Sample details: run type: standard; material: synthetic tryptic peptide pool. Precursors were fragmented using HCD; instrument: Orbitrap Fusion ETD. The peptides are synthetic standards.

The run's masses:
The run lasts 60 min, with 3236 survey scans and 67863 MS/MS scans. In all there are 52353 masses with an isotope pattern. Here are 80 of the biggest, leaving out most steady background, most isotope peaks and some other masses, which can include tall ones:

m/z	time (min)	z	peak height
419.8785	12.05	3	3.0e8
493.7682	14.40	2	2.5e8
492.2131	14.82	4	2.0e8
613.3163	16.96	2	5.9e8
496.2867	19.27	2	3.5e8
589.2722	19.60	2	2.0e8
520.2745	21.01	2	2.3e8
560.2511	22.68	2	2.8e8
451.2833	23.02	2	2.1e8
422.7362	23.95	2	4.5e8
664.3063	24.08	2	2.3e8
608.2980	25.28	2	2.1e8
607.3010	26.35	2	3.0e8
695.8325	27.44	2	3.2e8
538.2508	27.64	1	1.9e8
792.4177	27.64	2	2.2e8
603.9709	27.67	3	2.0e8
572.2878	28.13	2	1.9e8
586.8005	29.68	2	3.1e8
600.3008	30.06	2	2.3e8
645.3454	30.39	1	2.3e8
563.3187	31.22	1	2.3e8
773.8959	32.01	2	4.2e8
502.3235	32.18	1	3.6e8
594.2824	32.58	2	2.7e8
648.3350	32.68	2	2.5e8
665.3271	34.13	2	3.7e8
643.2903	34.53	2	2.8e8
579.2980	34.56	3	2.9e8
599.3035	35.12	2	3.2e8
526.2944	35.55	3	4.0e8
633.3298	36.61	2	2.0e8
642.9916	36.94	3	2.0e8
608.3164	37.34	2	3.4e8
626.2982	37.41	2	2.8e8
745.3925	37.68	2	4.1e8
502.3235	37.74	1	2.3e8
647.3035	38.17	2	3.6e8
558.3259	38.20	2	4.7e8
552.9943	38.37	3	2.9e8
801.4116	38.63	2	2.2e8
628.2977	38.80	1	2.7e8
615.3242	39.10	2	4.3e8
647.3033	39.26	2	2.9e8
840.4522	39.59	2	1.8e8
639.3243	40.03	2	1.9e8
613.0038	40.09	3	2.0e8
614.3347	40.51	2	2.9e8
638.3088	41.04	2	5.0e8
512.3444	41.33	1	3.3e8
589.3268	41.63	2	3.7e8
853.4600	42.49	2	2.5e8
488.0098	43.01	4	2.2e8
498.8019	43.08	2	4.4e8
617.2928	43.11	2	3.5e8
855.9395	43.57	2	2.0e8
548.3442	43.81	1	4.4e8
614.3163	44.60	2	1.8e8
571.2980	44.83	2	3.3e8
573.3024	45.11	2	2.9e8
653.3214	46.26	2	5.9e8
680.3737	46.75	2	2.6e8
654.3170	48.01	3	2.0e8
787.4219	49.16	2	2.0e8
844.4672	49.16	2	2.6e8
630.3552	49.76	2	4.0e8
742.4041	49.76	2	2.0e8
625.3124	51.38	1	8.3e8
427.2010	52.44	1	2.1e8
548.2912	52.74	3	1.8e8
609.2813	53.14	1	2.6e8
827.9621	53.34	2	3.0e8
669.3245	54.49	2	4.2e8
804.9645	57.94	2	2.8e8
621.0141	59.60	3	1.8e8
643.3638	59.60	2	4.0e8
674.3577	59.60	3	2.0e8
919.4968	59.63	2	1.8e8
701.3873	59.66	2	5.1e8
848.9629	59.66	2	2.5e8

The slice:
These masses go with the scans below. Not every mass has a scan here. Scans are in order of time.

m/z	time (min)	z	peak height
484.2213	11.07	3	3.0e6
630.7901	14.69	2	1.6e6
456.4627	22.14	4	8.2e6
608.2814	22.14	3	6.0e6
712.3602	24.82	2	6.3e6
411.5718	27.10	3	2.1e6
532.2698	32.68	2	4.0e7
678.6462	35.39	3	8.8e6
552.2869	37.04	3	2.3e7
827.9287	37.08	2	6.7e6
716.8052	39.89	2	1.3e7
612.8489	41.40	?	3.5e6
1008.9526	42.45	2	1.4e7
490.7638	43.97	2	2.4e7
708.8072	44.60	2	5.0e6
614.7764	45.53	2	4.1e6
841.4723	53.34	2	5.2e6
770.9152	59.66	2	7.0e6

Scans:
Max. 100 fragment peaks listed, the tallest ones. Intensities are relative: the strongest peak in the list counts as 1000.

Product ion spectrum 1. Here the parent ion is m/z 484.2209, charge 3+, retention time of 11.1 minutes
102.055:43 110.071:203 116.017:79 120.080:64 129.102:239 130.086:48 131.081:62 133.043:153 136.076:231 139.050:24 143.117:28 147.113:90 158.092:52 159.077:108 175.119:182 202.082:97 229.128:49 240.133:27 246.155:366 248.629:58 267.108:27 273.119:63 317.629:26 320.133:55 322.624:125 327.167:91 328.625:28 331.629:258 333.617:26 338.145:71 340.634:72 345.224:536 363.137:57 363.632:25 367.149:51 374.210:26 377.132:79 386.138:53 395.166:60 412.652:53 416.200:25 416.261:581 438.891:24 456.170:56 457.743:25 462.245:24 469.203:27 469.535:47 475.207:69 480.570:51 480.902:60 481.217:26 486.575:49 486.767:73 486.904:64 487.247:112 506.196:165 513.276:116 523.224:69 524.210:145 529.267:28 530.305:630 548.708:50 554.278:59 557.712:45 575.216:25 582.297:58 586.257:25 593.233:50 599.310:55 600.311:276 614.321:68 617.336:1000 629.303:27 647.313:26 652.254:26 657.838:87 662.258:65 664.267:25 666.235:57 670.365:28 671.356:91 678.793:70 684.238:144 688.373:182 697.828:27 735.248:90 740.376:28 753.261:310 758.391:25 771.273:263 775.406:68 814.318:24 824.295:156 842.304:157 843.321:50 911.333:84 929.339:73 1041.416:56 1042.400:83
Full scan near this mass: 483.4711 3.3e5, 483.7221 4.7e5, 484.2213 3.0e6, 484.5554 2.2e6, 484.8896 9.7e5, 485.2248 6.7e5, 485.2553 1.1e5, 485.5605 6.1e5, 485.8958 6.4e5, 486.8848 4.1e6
Labelled peaks: -
Candidates, best first: no peptide assigned

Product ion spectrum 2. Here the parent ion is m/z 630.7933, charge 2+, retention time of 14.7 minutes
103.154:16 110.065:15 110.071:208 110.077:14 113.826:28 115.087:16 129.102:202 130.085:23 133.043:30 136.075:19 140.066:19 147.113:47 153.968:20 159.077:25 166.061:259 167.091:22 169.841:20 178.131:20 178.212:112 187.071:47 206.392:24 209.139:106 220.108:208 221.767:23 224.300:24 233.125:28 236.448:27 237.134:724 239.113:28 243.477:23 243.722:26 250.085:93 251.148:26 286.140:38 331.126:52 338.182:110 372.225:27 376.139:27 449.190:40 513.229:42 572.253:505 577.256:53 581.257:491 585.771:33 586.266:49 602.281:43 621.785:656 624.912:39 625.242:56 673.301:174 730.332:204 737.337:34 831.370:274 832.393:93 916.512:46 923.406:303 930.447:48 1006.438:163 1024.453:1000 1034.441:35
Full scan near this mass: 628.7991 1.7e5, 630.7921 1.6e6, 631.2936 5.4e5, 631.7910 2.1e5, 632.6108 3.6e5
Labelled peaks:
  250.085 y2 +C[Carbamidomethyl]A
  737.337 y6
  923.406 y8 +GE
  1024.453 y9 +T
  237.134 b2 +VH
  338.182 b3 +T
  586.266 b10++
  1006.438 y9-H2O
  572.253 y10-H2O++
  577.256 b10-H2O++
  209.139 a2
  621.785 p-H2O++
  159.077 int(TG)
  187.071 int(GE)
  239.113 int(HT)
  110.071 immonium H
  133.043 immonium C(cam)
  136.075 immonium Y
Candidates, best first: {"VHTGERPYAC[Carbamidomethyl]A": 0.99}

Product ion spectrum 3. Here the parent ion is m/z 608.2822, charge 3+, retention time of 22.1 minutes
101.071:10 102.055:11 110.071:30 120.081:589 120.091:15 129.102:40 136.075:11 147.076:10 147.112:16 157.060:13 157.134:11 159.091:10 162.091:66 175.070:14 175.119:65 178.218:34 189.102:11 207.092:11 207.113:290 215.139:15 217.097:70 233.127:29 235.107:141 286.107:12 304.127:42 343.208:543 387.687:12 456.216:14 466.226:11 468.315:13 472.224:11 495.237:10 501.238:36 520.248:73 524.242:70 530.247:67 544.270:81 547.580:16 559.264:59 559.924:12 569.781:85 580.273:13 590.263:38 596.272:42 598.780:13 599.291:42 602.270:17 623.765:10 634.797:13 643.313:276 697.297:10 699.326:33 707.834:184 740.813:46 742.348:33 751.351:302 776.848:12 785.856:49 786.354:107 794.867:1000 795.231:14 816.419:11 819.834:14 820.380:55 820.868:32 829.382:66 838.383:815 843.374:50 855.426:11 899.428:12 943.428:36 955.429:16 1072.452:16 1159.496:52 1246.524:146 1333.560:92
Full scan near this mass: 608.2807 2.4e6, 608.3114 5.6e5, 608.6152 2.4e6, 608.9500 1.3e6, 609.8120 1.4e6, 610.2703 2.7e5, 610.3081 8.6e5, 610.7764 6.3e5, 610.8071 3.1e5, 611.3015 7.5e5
Labelled peaks:
  175.119 y1 +R
  343.208 y3 +PA
  387.687 y6++ +RC[Carbamidomethyl]D
  456.216 y7++ +H
  520.248 y8++ +Q
  569.781 y9++ +V
  643.313 y10++ +F
  707.834 y11++ +E
  751.351 y12++ +S
  501.238 y12+++
  794.867 y13++ +S
  530.247 y13+++
  838.383 y14++ +S
  559.264 y14+++
  235.107 b2 +FS
  740.813 b12++
  634.797 y10-NH3++
  699.326 y11-NH3++
  742.348 y12-H2O++
  785.856 y13-H2O++
  786.354 y13-NH3++
  829.382 y14-H2O++
  217.097 b2-H2O
  304.127 b3-H2O
  207.113 a2
  602.270 p-H2O+++
  147.076 int(SS-CO)
  157.060 int(SS-H2O)
  175.070 int(SS)
  101.071 immonium Q
  102.055 immonium E
  110.071 immonium H
  120.081 immonium F
Candidates, best first: {"FSSSEFVQHRC[Carbamidomethyl]DPAR": 0.99}

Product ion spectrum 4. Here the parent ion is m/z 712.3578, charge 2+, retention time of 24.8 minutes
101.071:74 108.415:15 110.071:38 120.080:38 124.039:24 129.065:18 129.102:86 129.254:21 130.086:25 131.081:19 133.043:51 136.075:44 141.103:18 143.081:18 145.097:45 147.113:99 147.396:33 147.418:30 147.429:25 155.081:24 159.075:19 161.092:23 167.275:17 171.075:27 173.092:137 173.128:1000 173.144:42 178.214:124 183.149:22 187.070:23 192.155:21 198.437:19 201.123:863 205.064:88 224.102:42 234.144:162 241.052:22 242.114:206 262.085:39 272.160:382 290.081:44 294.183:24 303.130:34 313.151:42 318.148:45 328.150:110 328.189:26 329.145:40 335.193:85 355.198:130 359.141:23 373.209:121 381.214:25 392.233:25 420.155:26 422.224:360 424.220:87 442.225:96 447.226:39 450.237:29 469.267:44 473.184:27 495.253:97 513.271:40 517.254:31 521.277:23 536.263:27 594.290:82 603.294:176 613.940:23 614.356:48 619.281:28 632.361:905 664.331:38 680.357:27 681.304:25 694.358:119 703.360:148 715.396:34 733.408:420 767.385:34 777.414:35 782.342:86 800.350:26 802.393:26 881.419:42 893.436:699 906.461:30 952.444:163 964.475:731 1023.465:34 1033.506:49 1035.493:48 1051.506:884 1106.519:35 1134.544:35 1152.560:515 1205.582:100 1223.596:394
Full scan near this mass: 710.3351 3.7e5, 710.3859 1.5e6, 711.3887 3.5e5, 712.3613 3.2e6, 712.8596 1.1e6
Labelled peaks:
  147.113 y1 +K
  234.144 y2 +S
  335.193 y3 +T
  422.224 y4 +S
  632.361 y6 +PI
  733.408 y7 +T
  893.436 y8 +C[Carbamidomethyl]
  447.226 y8++
  964.475 y9 +A
  1051.506 y10 +S
  1152.560 y11 +T
  1223.596 y12 +A
  201.123 b2 +SL
  272.160 b3 +A
  373.209 b4 +T
  129.102 y1-H2O
  130.086 y1-NH3
  614.356 y6-H2O
  715.396 y7-H2O
  1033.506 y10-H2O
  517.254 y10-H2O++
  1134.544 y11-H2O
  1205.582 y12-H2O
  603.294 y12-H2O++
  355.198 b4-H2O
  442.225 b5-H2O
  513.271 b6-H2O
  173.128 a2
  131.081 int(SA-CO)
  145.097 int(AT-CO)
  155.081 int(AT-H2O)
  159.075 int(SA)
  173.092 int(AT)
  262.085 int(C[Carbamidomethyl]T)
  359.141 int(C[Carbamidomethyl]TP)
  420.155 int(TSAC[Carbamidomethyl])
  133.043 immonium C(cam)
Candidates, best first: {"SLATSAC[Carbamidomethyl]TPISTSK": 0.99}

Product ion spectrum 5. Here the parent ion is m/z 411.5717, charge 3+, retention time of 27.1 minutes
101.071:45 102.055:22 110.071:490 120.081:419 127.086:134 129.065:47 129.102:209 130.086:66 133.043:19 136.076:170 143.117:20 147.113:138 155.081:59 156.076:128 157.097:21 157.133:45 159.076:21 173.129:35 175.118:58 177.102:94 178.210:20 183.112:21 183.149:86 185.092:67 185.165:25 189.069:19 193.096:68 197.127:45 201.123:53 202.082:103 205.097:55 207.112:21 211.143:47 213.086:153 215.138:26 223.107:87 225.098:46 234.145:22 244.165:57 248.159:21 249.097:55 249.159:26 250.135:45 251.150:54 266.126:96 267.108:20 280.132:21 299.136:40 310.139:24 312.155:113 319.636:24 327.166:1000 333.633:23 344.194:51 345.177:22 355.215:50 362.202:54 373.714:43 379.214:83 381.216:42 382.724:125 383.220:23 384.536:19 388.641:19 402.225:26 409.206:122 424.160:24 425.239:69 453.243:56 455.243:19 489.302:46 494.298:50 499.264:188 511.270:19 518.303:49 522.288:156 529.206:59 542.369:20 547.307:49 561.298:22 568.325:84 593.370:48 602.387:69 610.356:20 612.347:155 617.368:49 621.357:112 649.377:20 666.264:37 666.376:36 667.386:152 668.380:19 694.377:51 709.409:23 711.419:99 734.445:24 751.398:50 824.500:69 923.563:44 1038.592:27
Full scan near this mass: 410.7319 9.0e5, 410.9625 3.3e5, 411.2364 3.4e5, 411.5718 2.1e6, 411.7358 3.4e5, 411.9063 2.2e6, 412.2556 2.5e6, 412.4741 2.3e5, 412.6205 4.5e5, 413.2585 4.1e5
Labelled peaks:
  147.113 y1 +K
  234.145 y2 +S
  362.202 y3 +Q
  499.264 y4 +H
  250.135 y4++
  612.347 y5 +I
  711.419 y6 +V
  824.500 y7 +L
  923.563 y8 +V
  1038.592 y9 +D
  568.325 y10++ +P
  379.214 y10+++
  310.139 b3 +PPD
  409.206 b4 +V
  522.288 b5 +L
  621.357 b6 +V
  734.445 b7 +I
  129.102 y1-H2O
  130.086 y1-NH3
  344.194 y3-H2O
  345.177 y3-NH3
  694.377 y6-NH3
  177.102 b2-H2O
  381.216 a4
  494.298 a5
  593.370 a6
  312.155 int(PDV)
  425.239 int(PDVL)
  101.071 immonium Q
  110.071 immonium H
Candidates, best first: {"PPDVLVIHQSK": 0.99}

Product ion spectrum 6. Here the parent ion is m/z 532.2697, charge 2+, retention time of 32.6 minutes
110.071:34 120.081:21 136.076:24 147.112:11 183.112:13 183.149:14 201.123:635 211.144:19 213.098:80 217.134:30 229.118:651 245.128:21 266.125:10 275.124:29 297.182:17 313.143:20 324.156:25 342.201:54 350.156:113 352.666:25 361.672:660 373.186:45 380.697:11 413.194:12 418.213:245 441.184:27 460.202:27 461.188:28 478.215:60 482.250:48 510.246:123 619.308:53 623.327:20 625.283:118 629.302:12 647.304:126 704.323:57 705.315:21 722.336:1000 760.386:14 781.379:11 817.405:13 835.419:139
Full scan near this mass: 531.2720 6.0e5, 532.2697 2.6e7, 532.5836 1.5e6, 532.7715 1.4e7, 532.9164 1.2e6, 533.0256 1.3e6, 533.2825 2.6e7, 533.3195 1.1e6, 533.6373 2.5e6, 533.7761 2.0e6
Labelled peaks:
  213.098 y2 +HG
  350.156 y3 +H
  478.215 y4 +Q
  625.283 y5 +F
  313.143 y5++
  722.336 y6 +P
  361.672 y6++
  835.419 y7 +L
  418.213 y7++
  229.118 b2 +DI
  342.201 b3 +L
  460.202 y4-H2O
  461.188 y4-NH3
  705.315 y6-NH3
  201.123 a2
  183.149 int(LP-CO)
  211.144 int(LP)
  217.134 int(PF-CO)
  245.128 int(PF)
  266.125 int(QH)
  275.124 int(HH)
  373.186 int(PFQ)
  413.194 int(FQH)
  510.246 int(PFQH)
  647.304 int(PFQHH)
  110.071 immonium H
  120.081 immonium F
Candidates, best first: {"DILPFQHHG": 0.99}

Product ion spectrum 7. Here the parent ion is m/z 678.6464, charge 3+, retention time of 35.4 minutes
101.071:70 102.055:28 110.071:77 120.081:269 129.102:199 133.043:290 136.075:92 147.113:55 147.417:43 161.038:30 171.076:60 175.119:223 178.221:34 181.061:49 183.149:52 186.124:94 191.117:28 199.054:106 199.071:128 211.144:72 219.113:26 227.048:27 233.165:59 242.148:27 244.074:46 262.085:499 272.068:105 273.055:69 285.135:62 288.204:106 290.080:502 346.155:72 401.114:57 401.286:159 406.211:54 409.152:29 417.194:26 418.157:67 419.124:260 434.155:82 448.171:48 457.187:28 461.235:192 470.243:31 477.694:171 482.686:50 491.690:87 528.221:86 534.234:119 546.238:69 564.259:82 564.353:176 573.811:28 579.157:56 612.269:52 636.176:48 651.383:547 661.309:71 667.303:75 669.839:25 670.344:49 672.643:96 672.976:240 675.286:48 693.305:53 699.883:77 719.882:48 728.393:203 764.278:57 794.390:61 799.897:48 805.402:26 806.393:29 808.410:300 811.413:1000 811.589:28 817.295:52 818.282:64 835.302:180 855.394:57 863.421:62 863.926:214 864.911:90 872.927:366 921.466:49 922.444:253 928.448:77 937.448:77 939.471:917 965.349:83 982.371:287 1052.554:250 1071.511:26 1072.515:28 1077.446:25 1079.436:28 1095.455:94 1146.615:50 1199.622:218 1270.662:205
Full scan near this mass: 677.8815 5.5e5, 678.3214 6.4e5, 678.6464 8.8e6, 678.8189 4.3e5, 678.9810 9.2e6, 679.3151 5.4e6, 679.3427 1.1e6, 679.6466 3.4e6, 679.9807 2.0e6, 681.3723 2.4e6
Labelled peaks:
  175.119 y1 +R
  288.204 y2 +I
  401.286 y3 +L
  564.353 y4 +Y
  651.383 y5 +S
  811.413 y6 +C[Carbamidomethyl]
  406.211 y6++
  939.471 y7 +Q
  470.243 y7++
  1052.554 y8 +I
  1199.622 y9 +F
  1270.662 y10 +A
  699.883 y11++ +K
  728.393 y12++ +G
  808.410 y13++ +C[Carbamidomethyl]
  872.927 y14++ +E
  937.448 y15++ +E
  290.080 b2 +C[Carbamidomethyl]E
  419.124 b3 +E
  579.157 b4 +C[Carbamidomethyl]
  636.176 b5 +G
  764.278 b6 +K
  835.302 b7 +A
  418.157 b7++
  982.371 b8 +F
  491.690 b8++
  1095.455 b9 +I
  612.269 b10++ +Q
  794.390 y6-NH3
  921.466 y7-H2O
  922.444 y7-NH3
  461.235 y7-H2O++
  719.882 y12-NH3++
  799.897 y13-NH3++
  863.926 y14-H2O++
  928.448 y15-H2O++
  272.068 b2-H2O
  401.114 b3-H2O
  818.282 b7-NH3
  409.152 b7-H2O++
  965.349 b8-NH3
  482.686 b8-H2O++
  1077.446 b9-H2O
  133.043 a1
  262.085 a2
  672.643 p-H2O+++
  672.976 p-NH3+++
  186.124 int(GK)
  191.117 int(AF-CO)
  219.113 int(AF)
  242.148 int(IQ)
  346.155 int(C[Carbamidomethyl]GK)
  417.194 int(C[Carbamidomethyl]GKA)
  101.071 immonium Q
  102.055 immonium E
  120.081 immonium F
  136.075 immonium Y
Candidates, best first: {"C[Carbamidomethyl]EEC[Carbamidomethyl]GKAFIQC[Carbamidomethyl]SYLIR": 0.99}

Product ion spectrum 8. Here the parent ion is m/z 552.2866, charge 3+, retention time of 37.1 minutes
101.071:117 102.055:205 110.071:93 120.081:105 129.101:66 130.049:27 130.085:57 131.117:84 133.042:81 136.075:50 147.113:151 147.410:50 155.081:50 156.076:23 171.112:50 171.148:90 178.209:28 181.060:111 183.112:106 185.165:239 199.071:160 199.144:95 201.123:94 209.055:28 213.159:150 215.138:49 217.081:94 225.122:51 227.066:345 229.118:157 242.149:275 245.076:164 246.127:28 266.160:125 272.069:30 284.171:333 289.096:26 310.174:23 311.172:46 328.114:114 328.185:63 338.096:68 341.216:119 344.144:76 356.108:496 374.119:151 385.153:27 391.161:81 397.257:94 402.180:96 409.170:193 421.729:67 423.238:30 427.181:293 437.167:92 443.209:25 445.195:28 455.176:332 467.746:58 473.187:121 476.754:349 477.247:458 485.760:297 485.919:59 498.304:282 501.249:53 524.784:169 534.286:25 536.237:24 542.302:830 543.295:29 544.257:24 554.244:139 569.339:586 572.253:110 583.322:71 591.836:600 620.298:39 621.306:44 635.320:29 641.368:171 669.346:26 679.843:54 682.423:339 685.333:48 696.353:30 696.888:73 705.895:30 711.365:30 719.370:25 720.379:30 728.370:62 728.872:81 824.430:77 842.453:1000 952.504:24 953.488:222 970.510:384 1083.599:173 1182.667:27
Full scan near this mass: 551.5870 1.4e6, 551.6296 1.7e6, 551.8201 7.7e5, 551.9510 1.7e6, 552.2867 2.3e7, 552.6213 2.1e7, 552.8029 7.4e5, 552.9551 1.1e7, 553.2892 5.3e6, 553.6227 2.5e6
Labelled peaks:
  147.113 y1 +K
  284.171 y2 +H
  397.257 y3 +I
  498.304 y4 +T
  569.339 y5 +A
  682.423 y6 +I
  842.453 y7 +C[Carbamidomethyl]
  421.729 y7++
  970.510 y8 +Q
  485.760 y8++
  1083.599 y9 +L
  542.302 y9++
  1182.667 y10 +V
  591.836 y10++
  641.368 y11++ +V
  705.895 y12++ +E
  245.076 b2 +ED
  374.119 b3 +E
  473.187 b4 +V
  572.253 b5 +V
  685.333 b6 +L
  129.101 y1-H2O
  130.085 y1-NH3
  266.160 y2-H2O
  952.504 y8-H2O
  953.488 y8-NH3
  476.754 y8-H2O++
  477.247 y8-NH3++
  583.322 y10-NH3++
  696.888 y12-H2O++
  227.066 b2-H2O
  356.108 b3-H2O
  455.176 b4-H2O
  554.244 b5-H2O
  102.055 a1
  217.081 a2
  445.195 a4
  544.257 a5
  171.148 int(VV-CO)
  185.165 int(VL-CO)
  199.144 int(VV)
  201.123 int(EV-CO)
  213.159 int(VL)
  215.138 int(TI)
  229.118 int(EV)
  242.149 int(LQ)
  289.096 int(QC[Carbamidomethyl])
  310.174 int(EVV-H2O)
  328.185 int(EVV)
  341.216 int(VLQ)
  344.144 int(DEV)
  402.180 int(LQC[Carbamidomethyl])
  423.238 int(ATIH)
  443.209 int(DEVV)
  501.249 int(VLQC[Carbamidomethyl])
  101.071 immonium Q
  110.071 immonium H
  133.042 immonium C(cam)
Candidates, best first: {"EDEVVLQC[Carbamidomethyl]IATIHK": 0.99}

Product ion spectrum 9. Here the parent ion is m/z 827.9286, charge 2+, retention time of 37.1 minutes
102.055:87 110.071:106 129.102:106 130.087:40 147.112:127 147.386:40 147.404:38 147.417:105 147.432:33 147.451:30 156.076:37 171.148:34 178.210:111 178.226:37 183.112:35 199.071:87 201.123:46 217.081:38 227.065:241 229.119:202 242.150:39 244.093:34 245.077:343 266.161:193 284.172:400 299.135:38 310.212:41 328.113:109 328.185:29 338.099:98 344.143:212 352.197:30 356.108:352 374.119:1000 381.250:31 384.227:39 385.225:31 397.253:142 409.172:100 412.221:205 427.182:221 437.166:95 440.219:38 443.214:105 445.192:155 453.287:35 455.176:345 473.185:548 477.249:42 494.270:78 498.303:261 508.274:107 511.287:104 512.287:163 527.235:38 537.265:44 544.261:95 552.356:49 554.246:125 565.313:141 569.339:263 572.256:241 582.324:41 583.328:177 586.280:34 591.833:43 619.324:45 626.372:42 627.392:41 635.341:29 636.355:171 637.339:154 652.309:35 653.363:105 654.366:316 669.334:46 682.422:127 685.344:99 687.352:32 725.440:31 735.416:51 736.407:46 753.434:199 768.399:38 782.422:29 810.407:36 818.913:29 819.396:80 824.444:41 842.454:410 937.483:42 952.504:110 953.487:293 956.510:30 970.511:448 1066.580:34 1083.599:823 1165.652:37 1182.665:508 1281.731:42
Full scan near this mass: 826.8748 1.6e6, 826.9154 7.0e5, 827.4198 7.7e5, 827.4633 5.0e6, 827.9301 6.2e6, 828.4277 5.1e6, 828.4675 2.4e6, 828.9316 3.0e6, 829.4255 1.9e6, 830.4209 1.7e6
Same neutral mass as scan 8, in a different charge state and at about the same time. Recurring here: scan 8's y4, y5, y6, y7, y8, y9, y10 and y10++.
Labelled peaks:
  147.112 y1 +K
  284.172 y2 +H
  397.253 y3 +I
  498.303 y4 +T
  569.339 y5 +A
  682.422 y6 +I
  842.454 y7 +C[Carbamidomethyl]
  970.511 y8 +Q
  1083.599 y9 +L
  1182.665 y10 +V
  591.833 y10++
  1281.731 y11 +V
  245.077 b2 +ED
  374.119 b3 +E
  473.185 b4 +V
  572.256 b5 +V
  685.344 b6 +L
  129.102 y1-H2O
  130.087 y1-NH3
  266.161 y2-H2O
  824.444 y7-H2O
  952.504 y8-H2O
  953.487 y8-NH3
  477.249 y8-NH3++
  1066.580 y9-NH3
  583.328 y10-NH3++
  227.065 b2-H2O
  356.108 b3-H2O
  455.176 b4-H2O
  554.246 b5-H2O
  102.055 a1
  217.081 a2
  445.192 a4
  544.261 a5
  818.913 p-H2O++
  201.123 int(EV-CO)
  229.119 int(EV)
  242.150 int(LQ)
  328.185 int(EVV)
  344.143 int(DEV)
  352.197 int(TIH)
  443.214 int(DEVV)
  110.071 immonium H
Candidates, best first: {"EDEVVLQC[Carbamidomethyl]IATIHK": 0.99}

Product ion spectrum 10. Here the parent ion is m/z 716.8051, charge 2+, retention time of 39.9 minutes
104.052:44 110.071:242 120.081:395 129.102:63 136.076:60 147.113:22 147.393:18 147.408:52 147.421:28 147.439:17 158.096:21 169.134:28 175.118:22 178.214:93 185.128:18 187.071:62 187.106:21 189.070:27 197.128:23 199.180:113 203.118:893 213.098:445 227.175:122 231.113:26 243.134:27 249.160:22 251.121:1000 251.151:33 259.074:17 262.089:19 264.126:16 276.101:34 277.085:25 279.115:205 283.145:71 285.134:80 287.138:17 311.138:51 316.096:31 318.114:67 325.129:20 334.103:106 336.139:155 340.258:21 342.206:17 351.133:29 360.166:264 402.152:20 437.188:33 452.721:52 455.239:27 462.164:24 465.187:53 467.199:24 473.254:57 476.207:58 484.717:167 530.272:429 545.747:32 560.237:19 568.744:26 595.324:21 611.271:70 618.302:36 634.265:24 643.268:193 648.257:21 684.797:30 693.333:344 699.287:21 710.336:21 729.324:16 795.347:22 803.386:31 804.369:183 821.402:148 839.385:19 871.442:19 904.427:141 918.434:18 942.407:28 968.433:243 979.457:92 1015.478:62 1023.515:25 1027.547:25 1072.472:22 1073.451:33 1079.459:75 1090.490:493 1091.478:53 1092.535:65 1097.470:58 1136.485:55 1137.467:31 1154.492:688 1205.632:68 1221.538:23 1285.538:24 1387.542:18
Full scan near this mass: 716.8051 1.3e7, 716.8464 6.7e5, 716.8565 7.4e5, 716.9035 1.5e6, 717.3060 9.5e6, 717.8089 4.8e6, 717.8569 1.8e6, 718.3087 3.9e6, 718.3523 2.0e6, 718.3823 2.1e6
Labelled peaks:
  213.098 y2 +HG
  360.166 y3 +F
  473.254 y4 +L
  530.272 y5 +G
  693.333 y6 +Y
  821.402 y7 +Q
  968.433 y8 +M[Oxidation]
  484.717 y8++
  1097.470 y9 +E
  1154.492 y10 +G
  1285.538 y11 +M
  643.268 y11++
  279.115 b2 +FM
  336.139 b3 +G
  465.187 b4 +E
  1073.451 b9
  455.239 y4-H2O
  804.369 y7-NH3
  904.427 y8-CH4SO
  452.721 y8-CH4SO++
  476.207 y8-NH3++
  1079.459 y9-H2O
  1090.490 y10-CH4SO
  1136.485 y10-H2O
  1137.467 y10-NH3
  568.744 y10-H2O++
  1221.538 y11-CH4SO
  611.271 y11-CH4SO++
  634.265 y11-H2O++
  251.121 a2
  437.188 a4
  684.797 p-CH4SO++
  187.071 int(GE)
  189.070 int(MG)
  259.074 int(EM[Oxidation]-H2O)
  276.101 int(M[Oxidation]Q)
  277.085 int(EM[Oxidation])
  285.134 int(FH)
  316.096 int(GEM[Oxidation]-H2O)
  318.114 int(MGE)
  334.103 int(GEM[Oxidation])
  462.164 int(GEM[Oxidation]Q)
  104.052 immonium M
  110.071 immonium H
  120.081 immonium F
  136.076 immonium Y
  1091.478 y10-CH4SO 13C
Candidates, best first: {"FMGEM[Oxidation]QYGLFHG": 0.99}

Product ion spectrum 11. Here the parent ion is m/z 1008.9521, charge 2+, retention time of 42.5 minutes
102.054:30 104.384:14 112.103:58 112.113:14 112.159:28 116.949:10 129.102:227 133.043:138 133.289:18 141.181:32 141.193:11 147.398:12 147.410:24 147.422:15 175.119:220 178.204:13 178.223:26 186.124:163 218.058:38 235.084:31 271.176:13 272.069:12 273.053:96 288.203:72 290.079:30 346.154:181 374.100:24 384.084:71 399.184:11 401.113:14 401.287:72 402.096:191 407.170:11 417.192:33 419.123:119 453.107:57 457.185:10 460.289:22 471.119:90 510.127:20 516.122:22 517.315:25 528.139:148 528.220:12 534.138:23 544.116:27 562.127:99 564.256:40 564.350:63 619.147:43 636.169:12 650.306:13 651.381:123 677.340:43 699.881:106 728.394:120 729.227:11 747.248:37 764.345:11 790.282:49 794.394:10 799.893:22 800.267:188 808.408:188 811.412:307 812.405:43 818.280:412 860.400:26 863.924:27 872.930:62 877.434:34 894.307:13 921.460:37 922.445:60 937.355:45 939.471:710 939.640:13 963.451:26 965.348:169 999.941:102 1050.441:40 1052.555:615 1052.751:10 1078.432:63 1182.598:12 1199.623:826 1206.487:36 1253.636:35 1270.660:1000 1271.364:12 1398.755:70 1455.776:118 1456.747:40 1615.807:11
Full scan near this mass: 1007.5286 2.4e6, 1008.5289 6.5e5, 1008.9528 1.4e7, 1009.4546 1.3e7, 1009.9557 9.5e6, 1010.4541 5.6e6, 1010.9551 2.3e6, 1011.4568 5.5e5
Compared with scan 7, this peptide measures about 17.03 Da lighter. Recurring here: scan 7's y7, y8, y9, y10, y11++, y12++, y13++ and y14++. Moved by the same mass: scan 7's b2 to 273.053, b3 to 402.096, b4 to 562.127, b5 to 619.147, b6 to 747.248.
Labelled peaks:
  175.119 y1 +R
  288.203 y2 +I
  401.287 y3 +L
  564.350 y4 +Y
  651.381 y5 +S
  811.412 y6 +C[Carbamidomethyl]
  939.471 y7 +Q
  1052.555 y8 +I
  1199.623 y9 +F
  1270.660 y10 +A
  1398.755 y11 +K
  699.881 y11++
  1455.776 y12 +G
  728.394 y12++
  1615.807 y13 +C[Carbamidomethyl]
  808.408 y13++
  872.930 y14++ +E
  273.053 b2 +C[Pyro-carbamidomethyl]E
  402.096 b3 +E
  562.127 b4 +C[Carbamidomethyl]
  619.147 b5 +G
  747.248 b6 +K
  818.280 b7 +A
  965.348 b8 +F
  1078.432 b9 +I
  1206.487 b10 +Q
  271.176 y2-NH3
  921.460 y7-H2O
  922.445 y7-NH3
  1182.598 y9-NH3
  1253.636 y10-NH3
  799.893 y13-NH3++
  863.924 y14-H2O++
  384.084 b3-H2O
  544.116 b4-H2O
  729.227 b6-H2O
  800.267 b7-H2O
  374.100 a3
  534.138 a4
  790.282 a7
  937.355 a8
  1050.441 a9
  999.941 p-H2O++
  186.124 int(GK)
  218.058 int(C[Carbamidomethyl]G)
  272.069 int(EC[Carbamidomethyl]-H2O)
  290.079 int(EC[Carbamidomethyl])
  346.154 int(C[Carbamidomethyl]GK)
  401.113 int(EEC[Carbamidomethyl]-H2O)
  417.192 int(C[Carbamidomethyl]GKA)
  419.123 int(EEC[Carbamidomethyl])
  460.289 int(KAFI)
  102.054 immonium E
  133.043 immonium C(cam)
  812.405 y6 13C
Candidates, best first: {"C[Pyro-carbamidomethyl]EEC[Carbamidomethyl]GKAFIQC[Carbamidomethyl]SYLIR": 0.75}

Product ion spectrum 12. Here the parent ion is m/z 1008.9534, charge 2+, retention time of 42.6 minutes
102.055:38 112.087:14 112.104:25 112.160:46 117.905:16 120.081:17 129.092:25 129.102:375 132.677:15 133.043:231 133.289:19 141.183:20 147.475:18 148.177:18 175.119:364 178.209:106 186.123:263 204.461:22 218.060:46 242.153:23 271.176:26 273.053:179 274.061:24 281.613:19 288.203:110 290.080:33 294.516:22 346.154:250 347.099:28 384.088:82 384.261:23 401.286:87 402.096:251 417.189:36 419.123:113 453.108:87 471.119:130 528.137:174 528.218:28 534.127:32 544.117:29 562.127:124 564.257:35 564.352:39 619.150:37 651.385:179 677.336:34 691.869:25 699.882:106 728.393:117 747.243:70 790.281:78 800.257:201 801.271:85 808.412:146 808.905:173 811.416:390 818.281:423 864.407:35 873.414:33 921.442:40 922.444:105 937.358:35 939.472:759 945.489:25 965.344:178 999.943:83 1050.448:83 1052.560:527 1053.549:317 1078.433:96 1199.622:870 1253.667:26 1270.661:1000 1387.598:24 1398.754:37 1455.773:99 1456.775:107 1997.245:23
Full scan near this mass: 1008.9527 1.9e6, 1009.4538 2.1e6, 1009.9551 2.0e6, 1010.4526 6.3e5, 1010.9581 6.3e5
Relative to scan 7, the neutral mass is about 17.03 Da lighter. Shared peaks include scan 7's y6, y7, y8, y9, y10, y11++, y12++ and y13++. Shifted by that mass: that scan's b2 to 273.053, b3 to 402.096, b4 to 562.127, b5 to 619.150, b6 to 747.243.
Labelled peaks:
  175.119 y1 +R
  288.203 y2 +I
  401.286 y3 +L
  564.352 y4 +Y
  651.385 y5 +S
  811.416 y6 +C[Carbamidomethyl]
  939.472 y7 +Q
  1052.560 y8 +I
  1199.622 y9 +F
  1270.661 y10 +A
  1398.754 y11 +K
  699.882 y11++
  1455.773 y12 +G
  728.393 y12++
  808.412 y13++ +C[Carbamidomethyl]
  273.053 b2 +C[Pyro-carbamidomethyl]E
  402.096 b3 +E
  562.127 b4 +C[Carbamidomethyl]
  619.150 b5 +G
  747.243 b6 +K
  818.281 b7 +A
  965.344 b8 +F
  1078.433 b9 +I
  271.176 y2-NH3
  384.261 y3-NH3
  922.444 y7-NH3
  384.088 b3-H2O
  544.117 b4-H2O
  534.127 a4
  790.281 a7
  937.358 a8
  1050.448 a9
  999.943 p-H2O++
  186.123 int(GK)
  218.060 int(C[Carbamidomethyl]G)
  242.153 int(IQ)
  290.080 int(EC[Carbamidomethyl])
  346.154 int(C[Carbamidomethyl]GK)
  347.099 int(EC[Carbamidomethyl]G)
  417.189 int(C[Carbamidomethyl]GKA)
  419.123 int(EEC[Carbamidomethyl])
  102.055 immonium E
  112.087 immonium R-NH3
  120.081 immonium F
  133.043 immonium C(cam)
  274.061 b2 13C
  808.905 y13++ 13C
  1053.549 y8 13C
  1456.775 y12 13C
Candidates, best first: {"C[Pyro-carbamidomethyl]EEC[Carbamidomethyl]GKAFIQC[Carbamidomethyl]SYLIR": 0.75}

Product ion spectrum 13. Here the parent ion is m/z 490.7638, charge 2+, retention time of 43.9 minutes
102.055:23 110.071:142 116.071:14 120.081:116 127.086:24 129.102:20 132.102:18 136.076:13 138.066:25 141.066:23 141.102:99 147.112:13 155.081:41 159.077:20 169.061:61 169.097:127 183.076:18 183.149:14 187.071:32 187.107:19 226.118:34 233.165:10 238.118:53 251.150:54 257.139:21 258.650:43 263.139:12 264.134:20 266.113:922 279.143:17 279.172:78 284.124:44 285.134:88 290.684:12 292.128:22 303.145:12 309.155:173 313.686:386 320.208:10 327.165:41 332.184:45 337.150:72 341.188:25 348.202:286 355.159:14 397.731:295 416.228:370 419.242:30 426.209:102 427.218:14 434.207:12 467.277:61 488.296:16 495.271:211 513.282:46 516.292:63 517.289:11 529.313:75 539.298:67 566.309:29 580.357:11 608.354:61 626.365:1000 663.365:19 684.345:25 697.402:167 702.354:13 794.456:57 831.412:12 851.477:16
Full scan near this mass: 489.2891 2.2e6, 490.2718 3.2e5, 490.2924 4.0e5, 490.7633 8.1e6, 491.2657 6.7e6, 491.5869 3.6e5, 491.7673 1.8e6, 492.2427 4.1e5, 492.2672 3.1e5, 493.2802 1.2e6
Labelled peaks:
  132.102 y1 +L
  279.172 y2 +F
  416.228 y3 +H
  529.313 y4 +L
  626.365 y5 +P
  313.686 y5++
  697.402 y6 +A
  794.456 y7 +P
  397.731 y7++
  851.477 y8 +G
  187.071 b2 +EG
  284.124 b3 +P
  355.159 b4 +A
  702.354 b7 +PLH
  169.061 b2-H2O
  266.113 b3-H2O
  337.150 b4-H2O
  434.207 b5-H2O
  684.345 b7-H2O
  831.412 b8-H2O
  102.055 a1
  159.077 a2
  327.165 a4
  127.086 int(GP-CO)
  141.102 int(PA-CO)
  155.081 int(GP)
  169.097 int(PA)
  226.118 int(GPA)
  251.150 int(LH)
  257.139 int(HF-CO)
  285.134 int(HF)
  348.202 int(PLH)
  419.242 int(APLH)
  495.271 int(PLHF)
  516.292 int(PAPLH)
  663.365 int(PAPLHF)
  110.071 immonium H
  120.081 immonium F
  517.289 int(PAPLH) 13C
Candidates, best first: {"EGPAPLHFL": 0.99}

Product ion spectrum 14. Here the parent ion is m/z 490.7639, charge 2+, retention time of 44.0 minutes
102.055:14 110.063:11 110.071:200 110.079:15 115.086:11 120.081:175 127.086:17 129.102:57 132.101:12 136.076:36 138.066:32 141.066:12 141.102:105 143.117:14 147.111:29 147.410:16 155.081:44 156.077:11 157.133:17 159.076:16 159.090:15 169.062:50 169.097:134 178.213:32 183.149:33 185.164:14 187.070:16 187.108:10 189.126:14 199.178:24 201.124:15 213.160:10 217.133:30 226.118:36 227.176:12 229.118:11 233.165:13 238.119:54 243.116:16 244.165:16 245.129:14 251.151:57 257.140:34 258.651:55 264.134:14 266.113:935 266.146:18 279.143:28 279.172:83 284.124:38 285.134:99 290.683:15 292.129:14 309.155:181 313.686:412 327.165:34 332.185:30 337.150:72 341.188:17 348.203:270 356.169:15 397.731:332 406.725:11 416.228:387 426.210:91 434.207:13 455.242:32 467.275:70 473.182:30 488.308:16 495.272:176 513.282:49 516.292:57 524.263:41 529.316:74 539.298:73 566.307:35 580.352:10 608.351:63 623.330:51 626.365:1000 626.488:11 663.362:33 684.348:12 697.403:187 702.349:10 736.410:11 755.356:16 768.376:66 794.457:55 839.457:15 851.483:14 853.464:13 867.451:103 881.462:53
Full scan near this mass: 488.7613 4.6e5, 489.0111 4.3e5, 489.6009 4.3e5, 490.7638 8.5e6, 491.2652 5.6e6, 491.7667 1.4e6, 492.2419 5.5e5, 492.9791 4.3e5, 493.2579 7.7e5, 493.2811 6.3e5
Same precursor as scan 13 and at about the same time. Recurring here: that scan's y3, y4, y5, y5++, y6, y7, y7++ and y8.
Labelled peaks:
  132.101 y1 +L
  279.172 y2 +F
  416.228 y3 +H
  529.316 y4 +L
  626.365 y5 +P
  313.686 y5++
  697.403 y6 +A
  794.457 y7 +P
  397.731 y7++
  851.483 y8 +G
  187.070 b2 +EG
  284.124 b3 +P
  702.349 b7
  169.062 b2-H2O
  266.113 b3-H2O
  337.150 b4-H2O
  434.207 b5-H2O
  684.348 b7-H2O
  102.055 a1
  159.076 a2
  127.086 int(GP-CO)
  141.102 int(PA-CO)
  155.081 int(GP)
  169.097 int(PA)
  226.118 int(GPA)
  251.151 int(LH)
  257.140 int(HF-CO)
  266.146 int(PAP)
  285.134 int(HF)
  348.203 int(PLH)
  495.272 int(PLHF)
  516.292 int(PAPLH)
  663.362 int(PAPLHF)
  110.071 immonium H
  120.081 immonium F
Candidates, best first: {"EGPAPLHFL": 0.99}

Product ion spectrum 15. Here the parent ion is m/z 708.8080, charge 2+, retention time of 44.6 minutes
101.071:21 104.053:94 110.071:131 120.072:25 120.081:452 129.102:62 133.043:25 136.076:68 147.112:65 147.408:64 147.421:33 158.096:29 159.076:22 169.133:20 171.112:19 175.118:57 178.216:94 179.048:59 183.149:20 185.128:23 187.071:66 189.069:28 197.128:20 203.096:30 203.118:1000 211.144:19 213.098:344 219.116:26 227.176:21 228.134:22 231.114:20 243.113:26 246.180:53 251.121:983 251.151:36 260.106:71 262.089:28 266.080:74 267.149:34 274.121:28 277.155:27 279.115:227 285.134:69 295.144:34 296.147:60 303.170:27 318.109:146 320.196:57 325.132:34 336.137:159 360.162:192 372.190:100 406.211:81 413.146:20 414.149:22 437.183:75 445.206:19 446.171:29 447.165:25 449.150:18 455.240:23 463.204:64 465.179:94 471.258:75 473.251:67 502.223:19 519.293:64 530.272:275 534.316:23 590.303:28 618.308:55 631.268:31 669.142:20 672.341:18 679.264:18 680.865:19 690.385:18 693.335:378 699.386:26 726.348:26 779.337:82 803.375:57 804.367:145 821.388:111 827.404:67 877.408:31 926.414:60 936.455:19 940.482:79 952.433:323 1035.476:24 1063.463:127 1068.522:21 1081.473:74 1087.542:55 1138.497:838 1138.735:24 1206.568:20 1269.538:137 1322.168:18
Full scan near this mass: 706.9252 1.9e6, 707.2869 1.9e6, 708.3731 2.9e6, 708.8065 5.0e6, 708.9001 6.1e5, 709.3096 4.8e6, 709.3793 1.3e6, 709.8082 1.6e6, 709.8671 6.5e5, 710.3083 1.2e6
Relative to scan 10, the neutral mass is about 15.99 Da lighter. Shared peaks include that scan's b3, b4, y2, y3, y4, y5, y6 and y7. Shifted by that mass: scan 10's y8 to 952.433, y9 to 1081.473, y10 to 1138.497, y11 to 1269.538.
Labelled peaks:
  213.098 y2 +HG
  360.162 y3 +F
  473.251 y4 +L
  530.272 y5 +G
  693.335 y6 +Y
  821.388 y7 +Q
  952.433 y8 +M
  1081.473 y9 +E
  1138.497 y10 +G
  1269.538 y11 +M
  279.115 b2 +FM
  336.137 b3 +G
  465.179 b4 +E
  455.240 y4-H2O
  804.367 y7-NH3
  1063.463 y9-H2O
  447.165 b4-H2O
  251.121 a2
  437.183 a4
  159.076 int(GE-CO)
  171.112 int(GL)
  187.071 int(GE)
  189.069 int(MG)
  260.106 int(MQ)
  285.134 int(FH)
  318.109 int(MGE)
  446.171 int(GEMQ)
  449.150 int(MGEM)
  101.071 immonium Q
  104.053 immonium M
  110.071 immonium H
  120.081 immonium F
  136.076 immonium Y
Candidates, best first: {"FMGEMQYGLFHG": 0.99}

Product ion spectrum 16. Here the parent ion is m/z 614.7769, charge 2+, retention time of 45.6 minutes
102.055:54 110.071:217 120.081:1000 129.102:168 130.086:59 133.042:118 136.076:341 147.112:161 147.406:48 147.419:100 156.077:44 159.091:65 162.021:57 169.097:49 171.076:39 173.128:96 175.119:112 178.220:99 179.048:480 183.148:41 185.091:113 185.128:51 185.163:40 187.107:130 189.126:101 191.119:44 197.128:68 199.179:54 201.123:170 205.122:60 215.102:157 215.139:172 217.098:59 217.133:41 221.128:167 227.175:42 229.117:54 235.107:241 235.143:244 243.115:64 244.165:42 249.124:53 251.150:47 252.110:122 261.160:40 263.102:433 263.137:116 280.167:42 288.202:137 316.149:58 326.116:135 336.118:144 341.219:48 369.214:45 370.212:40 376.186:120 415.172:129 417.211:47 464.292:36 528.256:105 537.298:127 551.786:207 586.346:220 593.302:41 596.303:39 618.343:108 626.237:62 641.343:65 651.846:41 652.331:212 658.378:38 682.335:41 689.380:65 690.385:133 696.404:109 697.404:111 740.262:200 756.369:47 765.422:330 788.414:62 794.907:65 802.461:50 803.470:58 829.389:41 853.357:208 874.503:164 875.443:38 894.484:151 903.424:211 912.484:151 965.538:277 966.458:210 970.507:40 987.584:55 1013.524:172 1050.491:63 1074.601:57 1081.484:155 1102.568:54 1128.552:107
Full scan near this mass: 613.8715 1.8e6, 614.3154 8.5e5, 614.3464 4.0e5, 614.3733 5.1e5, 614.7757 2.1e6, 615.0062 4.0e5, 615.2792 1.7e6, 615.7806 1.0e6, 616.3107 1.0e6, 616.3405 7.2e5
Labelled peaks:
  179.048 y1 +C[Carbamidomethyl]
  326.116 y2 +F
  626.237 y4 +HY
  740.262 y5 +N
  853.357 y6 +I
  966.458 y7 +L
  1081.484 y8 +D
  263.102 b2 +FD
  376.186 b3 +L
  903.424 b7
  1050.491 b8 +F
  235.107 a2
  875.443 a7
  341.219 int(LIN)
  415.172 int(NHY)
  528.256 int(INHY)
  110.071 immonium H
  120.081 immonium F
  133.042 immonium C(cam)
  136.076 immonium Y
Candidates, best first: {"FDLINHYFC[Carbamidomethyl]": 0.99}

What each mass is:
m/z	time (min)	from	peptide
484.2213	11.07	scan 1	not assigned
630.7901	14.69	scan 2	VHTGERPYAC[Carbamidomethyl]A
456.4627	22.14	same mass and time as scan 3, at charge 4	FSSSEFVQHRC[Carbamidomethyl]DPAR
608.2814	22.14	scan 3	FSSSEFVQHRC[Carbamidomethyl]DPAR
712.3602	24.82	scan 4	SLATSAC[Carbamidomethyl]TPISTSK
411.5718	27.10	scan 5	PPDVLVIHQSK
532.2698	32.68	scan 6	DILPFQHHG
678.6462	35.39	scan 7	C[Carbamidomethyl]EEC[Carbamidomethyl]GKAFIQC[Carbamidomethyl]SYLIR
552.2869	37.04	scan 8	EDEVVLQC[Carbamidomethyl]IATIHK
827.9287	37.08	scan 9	EDEVVLQC[Carbamidomethyl]IATIHK
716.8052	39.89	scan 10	FMGEM[Oxidation]QYGLFHG
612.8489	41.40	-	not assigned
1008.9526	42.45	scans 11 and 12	C[Pyro-carbamidomethyl]EEC[Carbamidomethyl]GKAFIQC[Carbamidomethyl]SYLIR (uncertain)
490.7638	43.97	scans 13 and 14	EGPAPLHFL
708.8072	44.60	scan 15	FMGEMQYGLFHG
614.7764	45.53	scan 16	FDLINHYFC[Carbamidomethyl]
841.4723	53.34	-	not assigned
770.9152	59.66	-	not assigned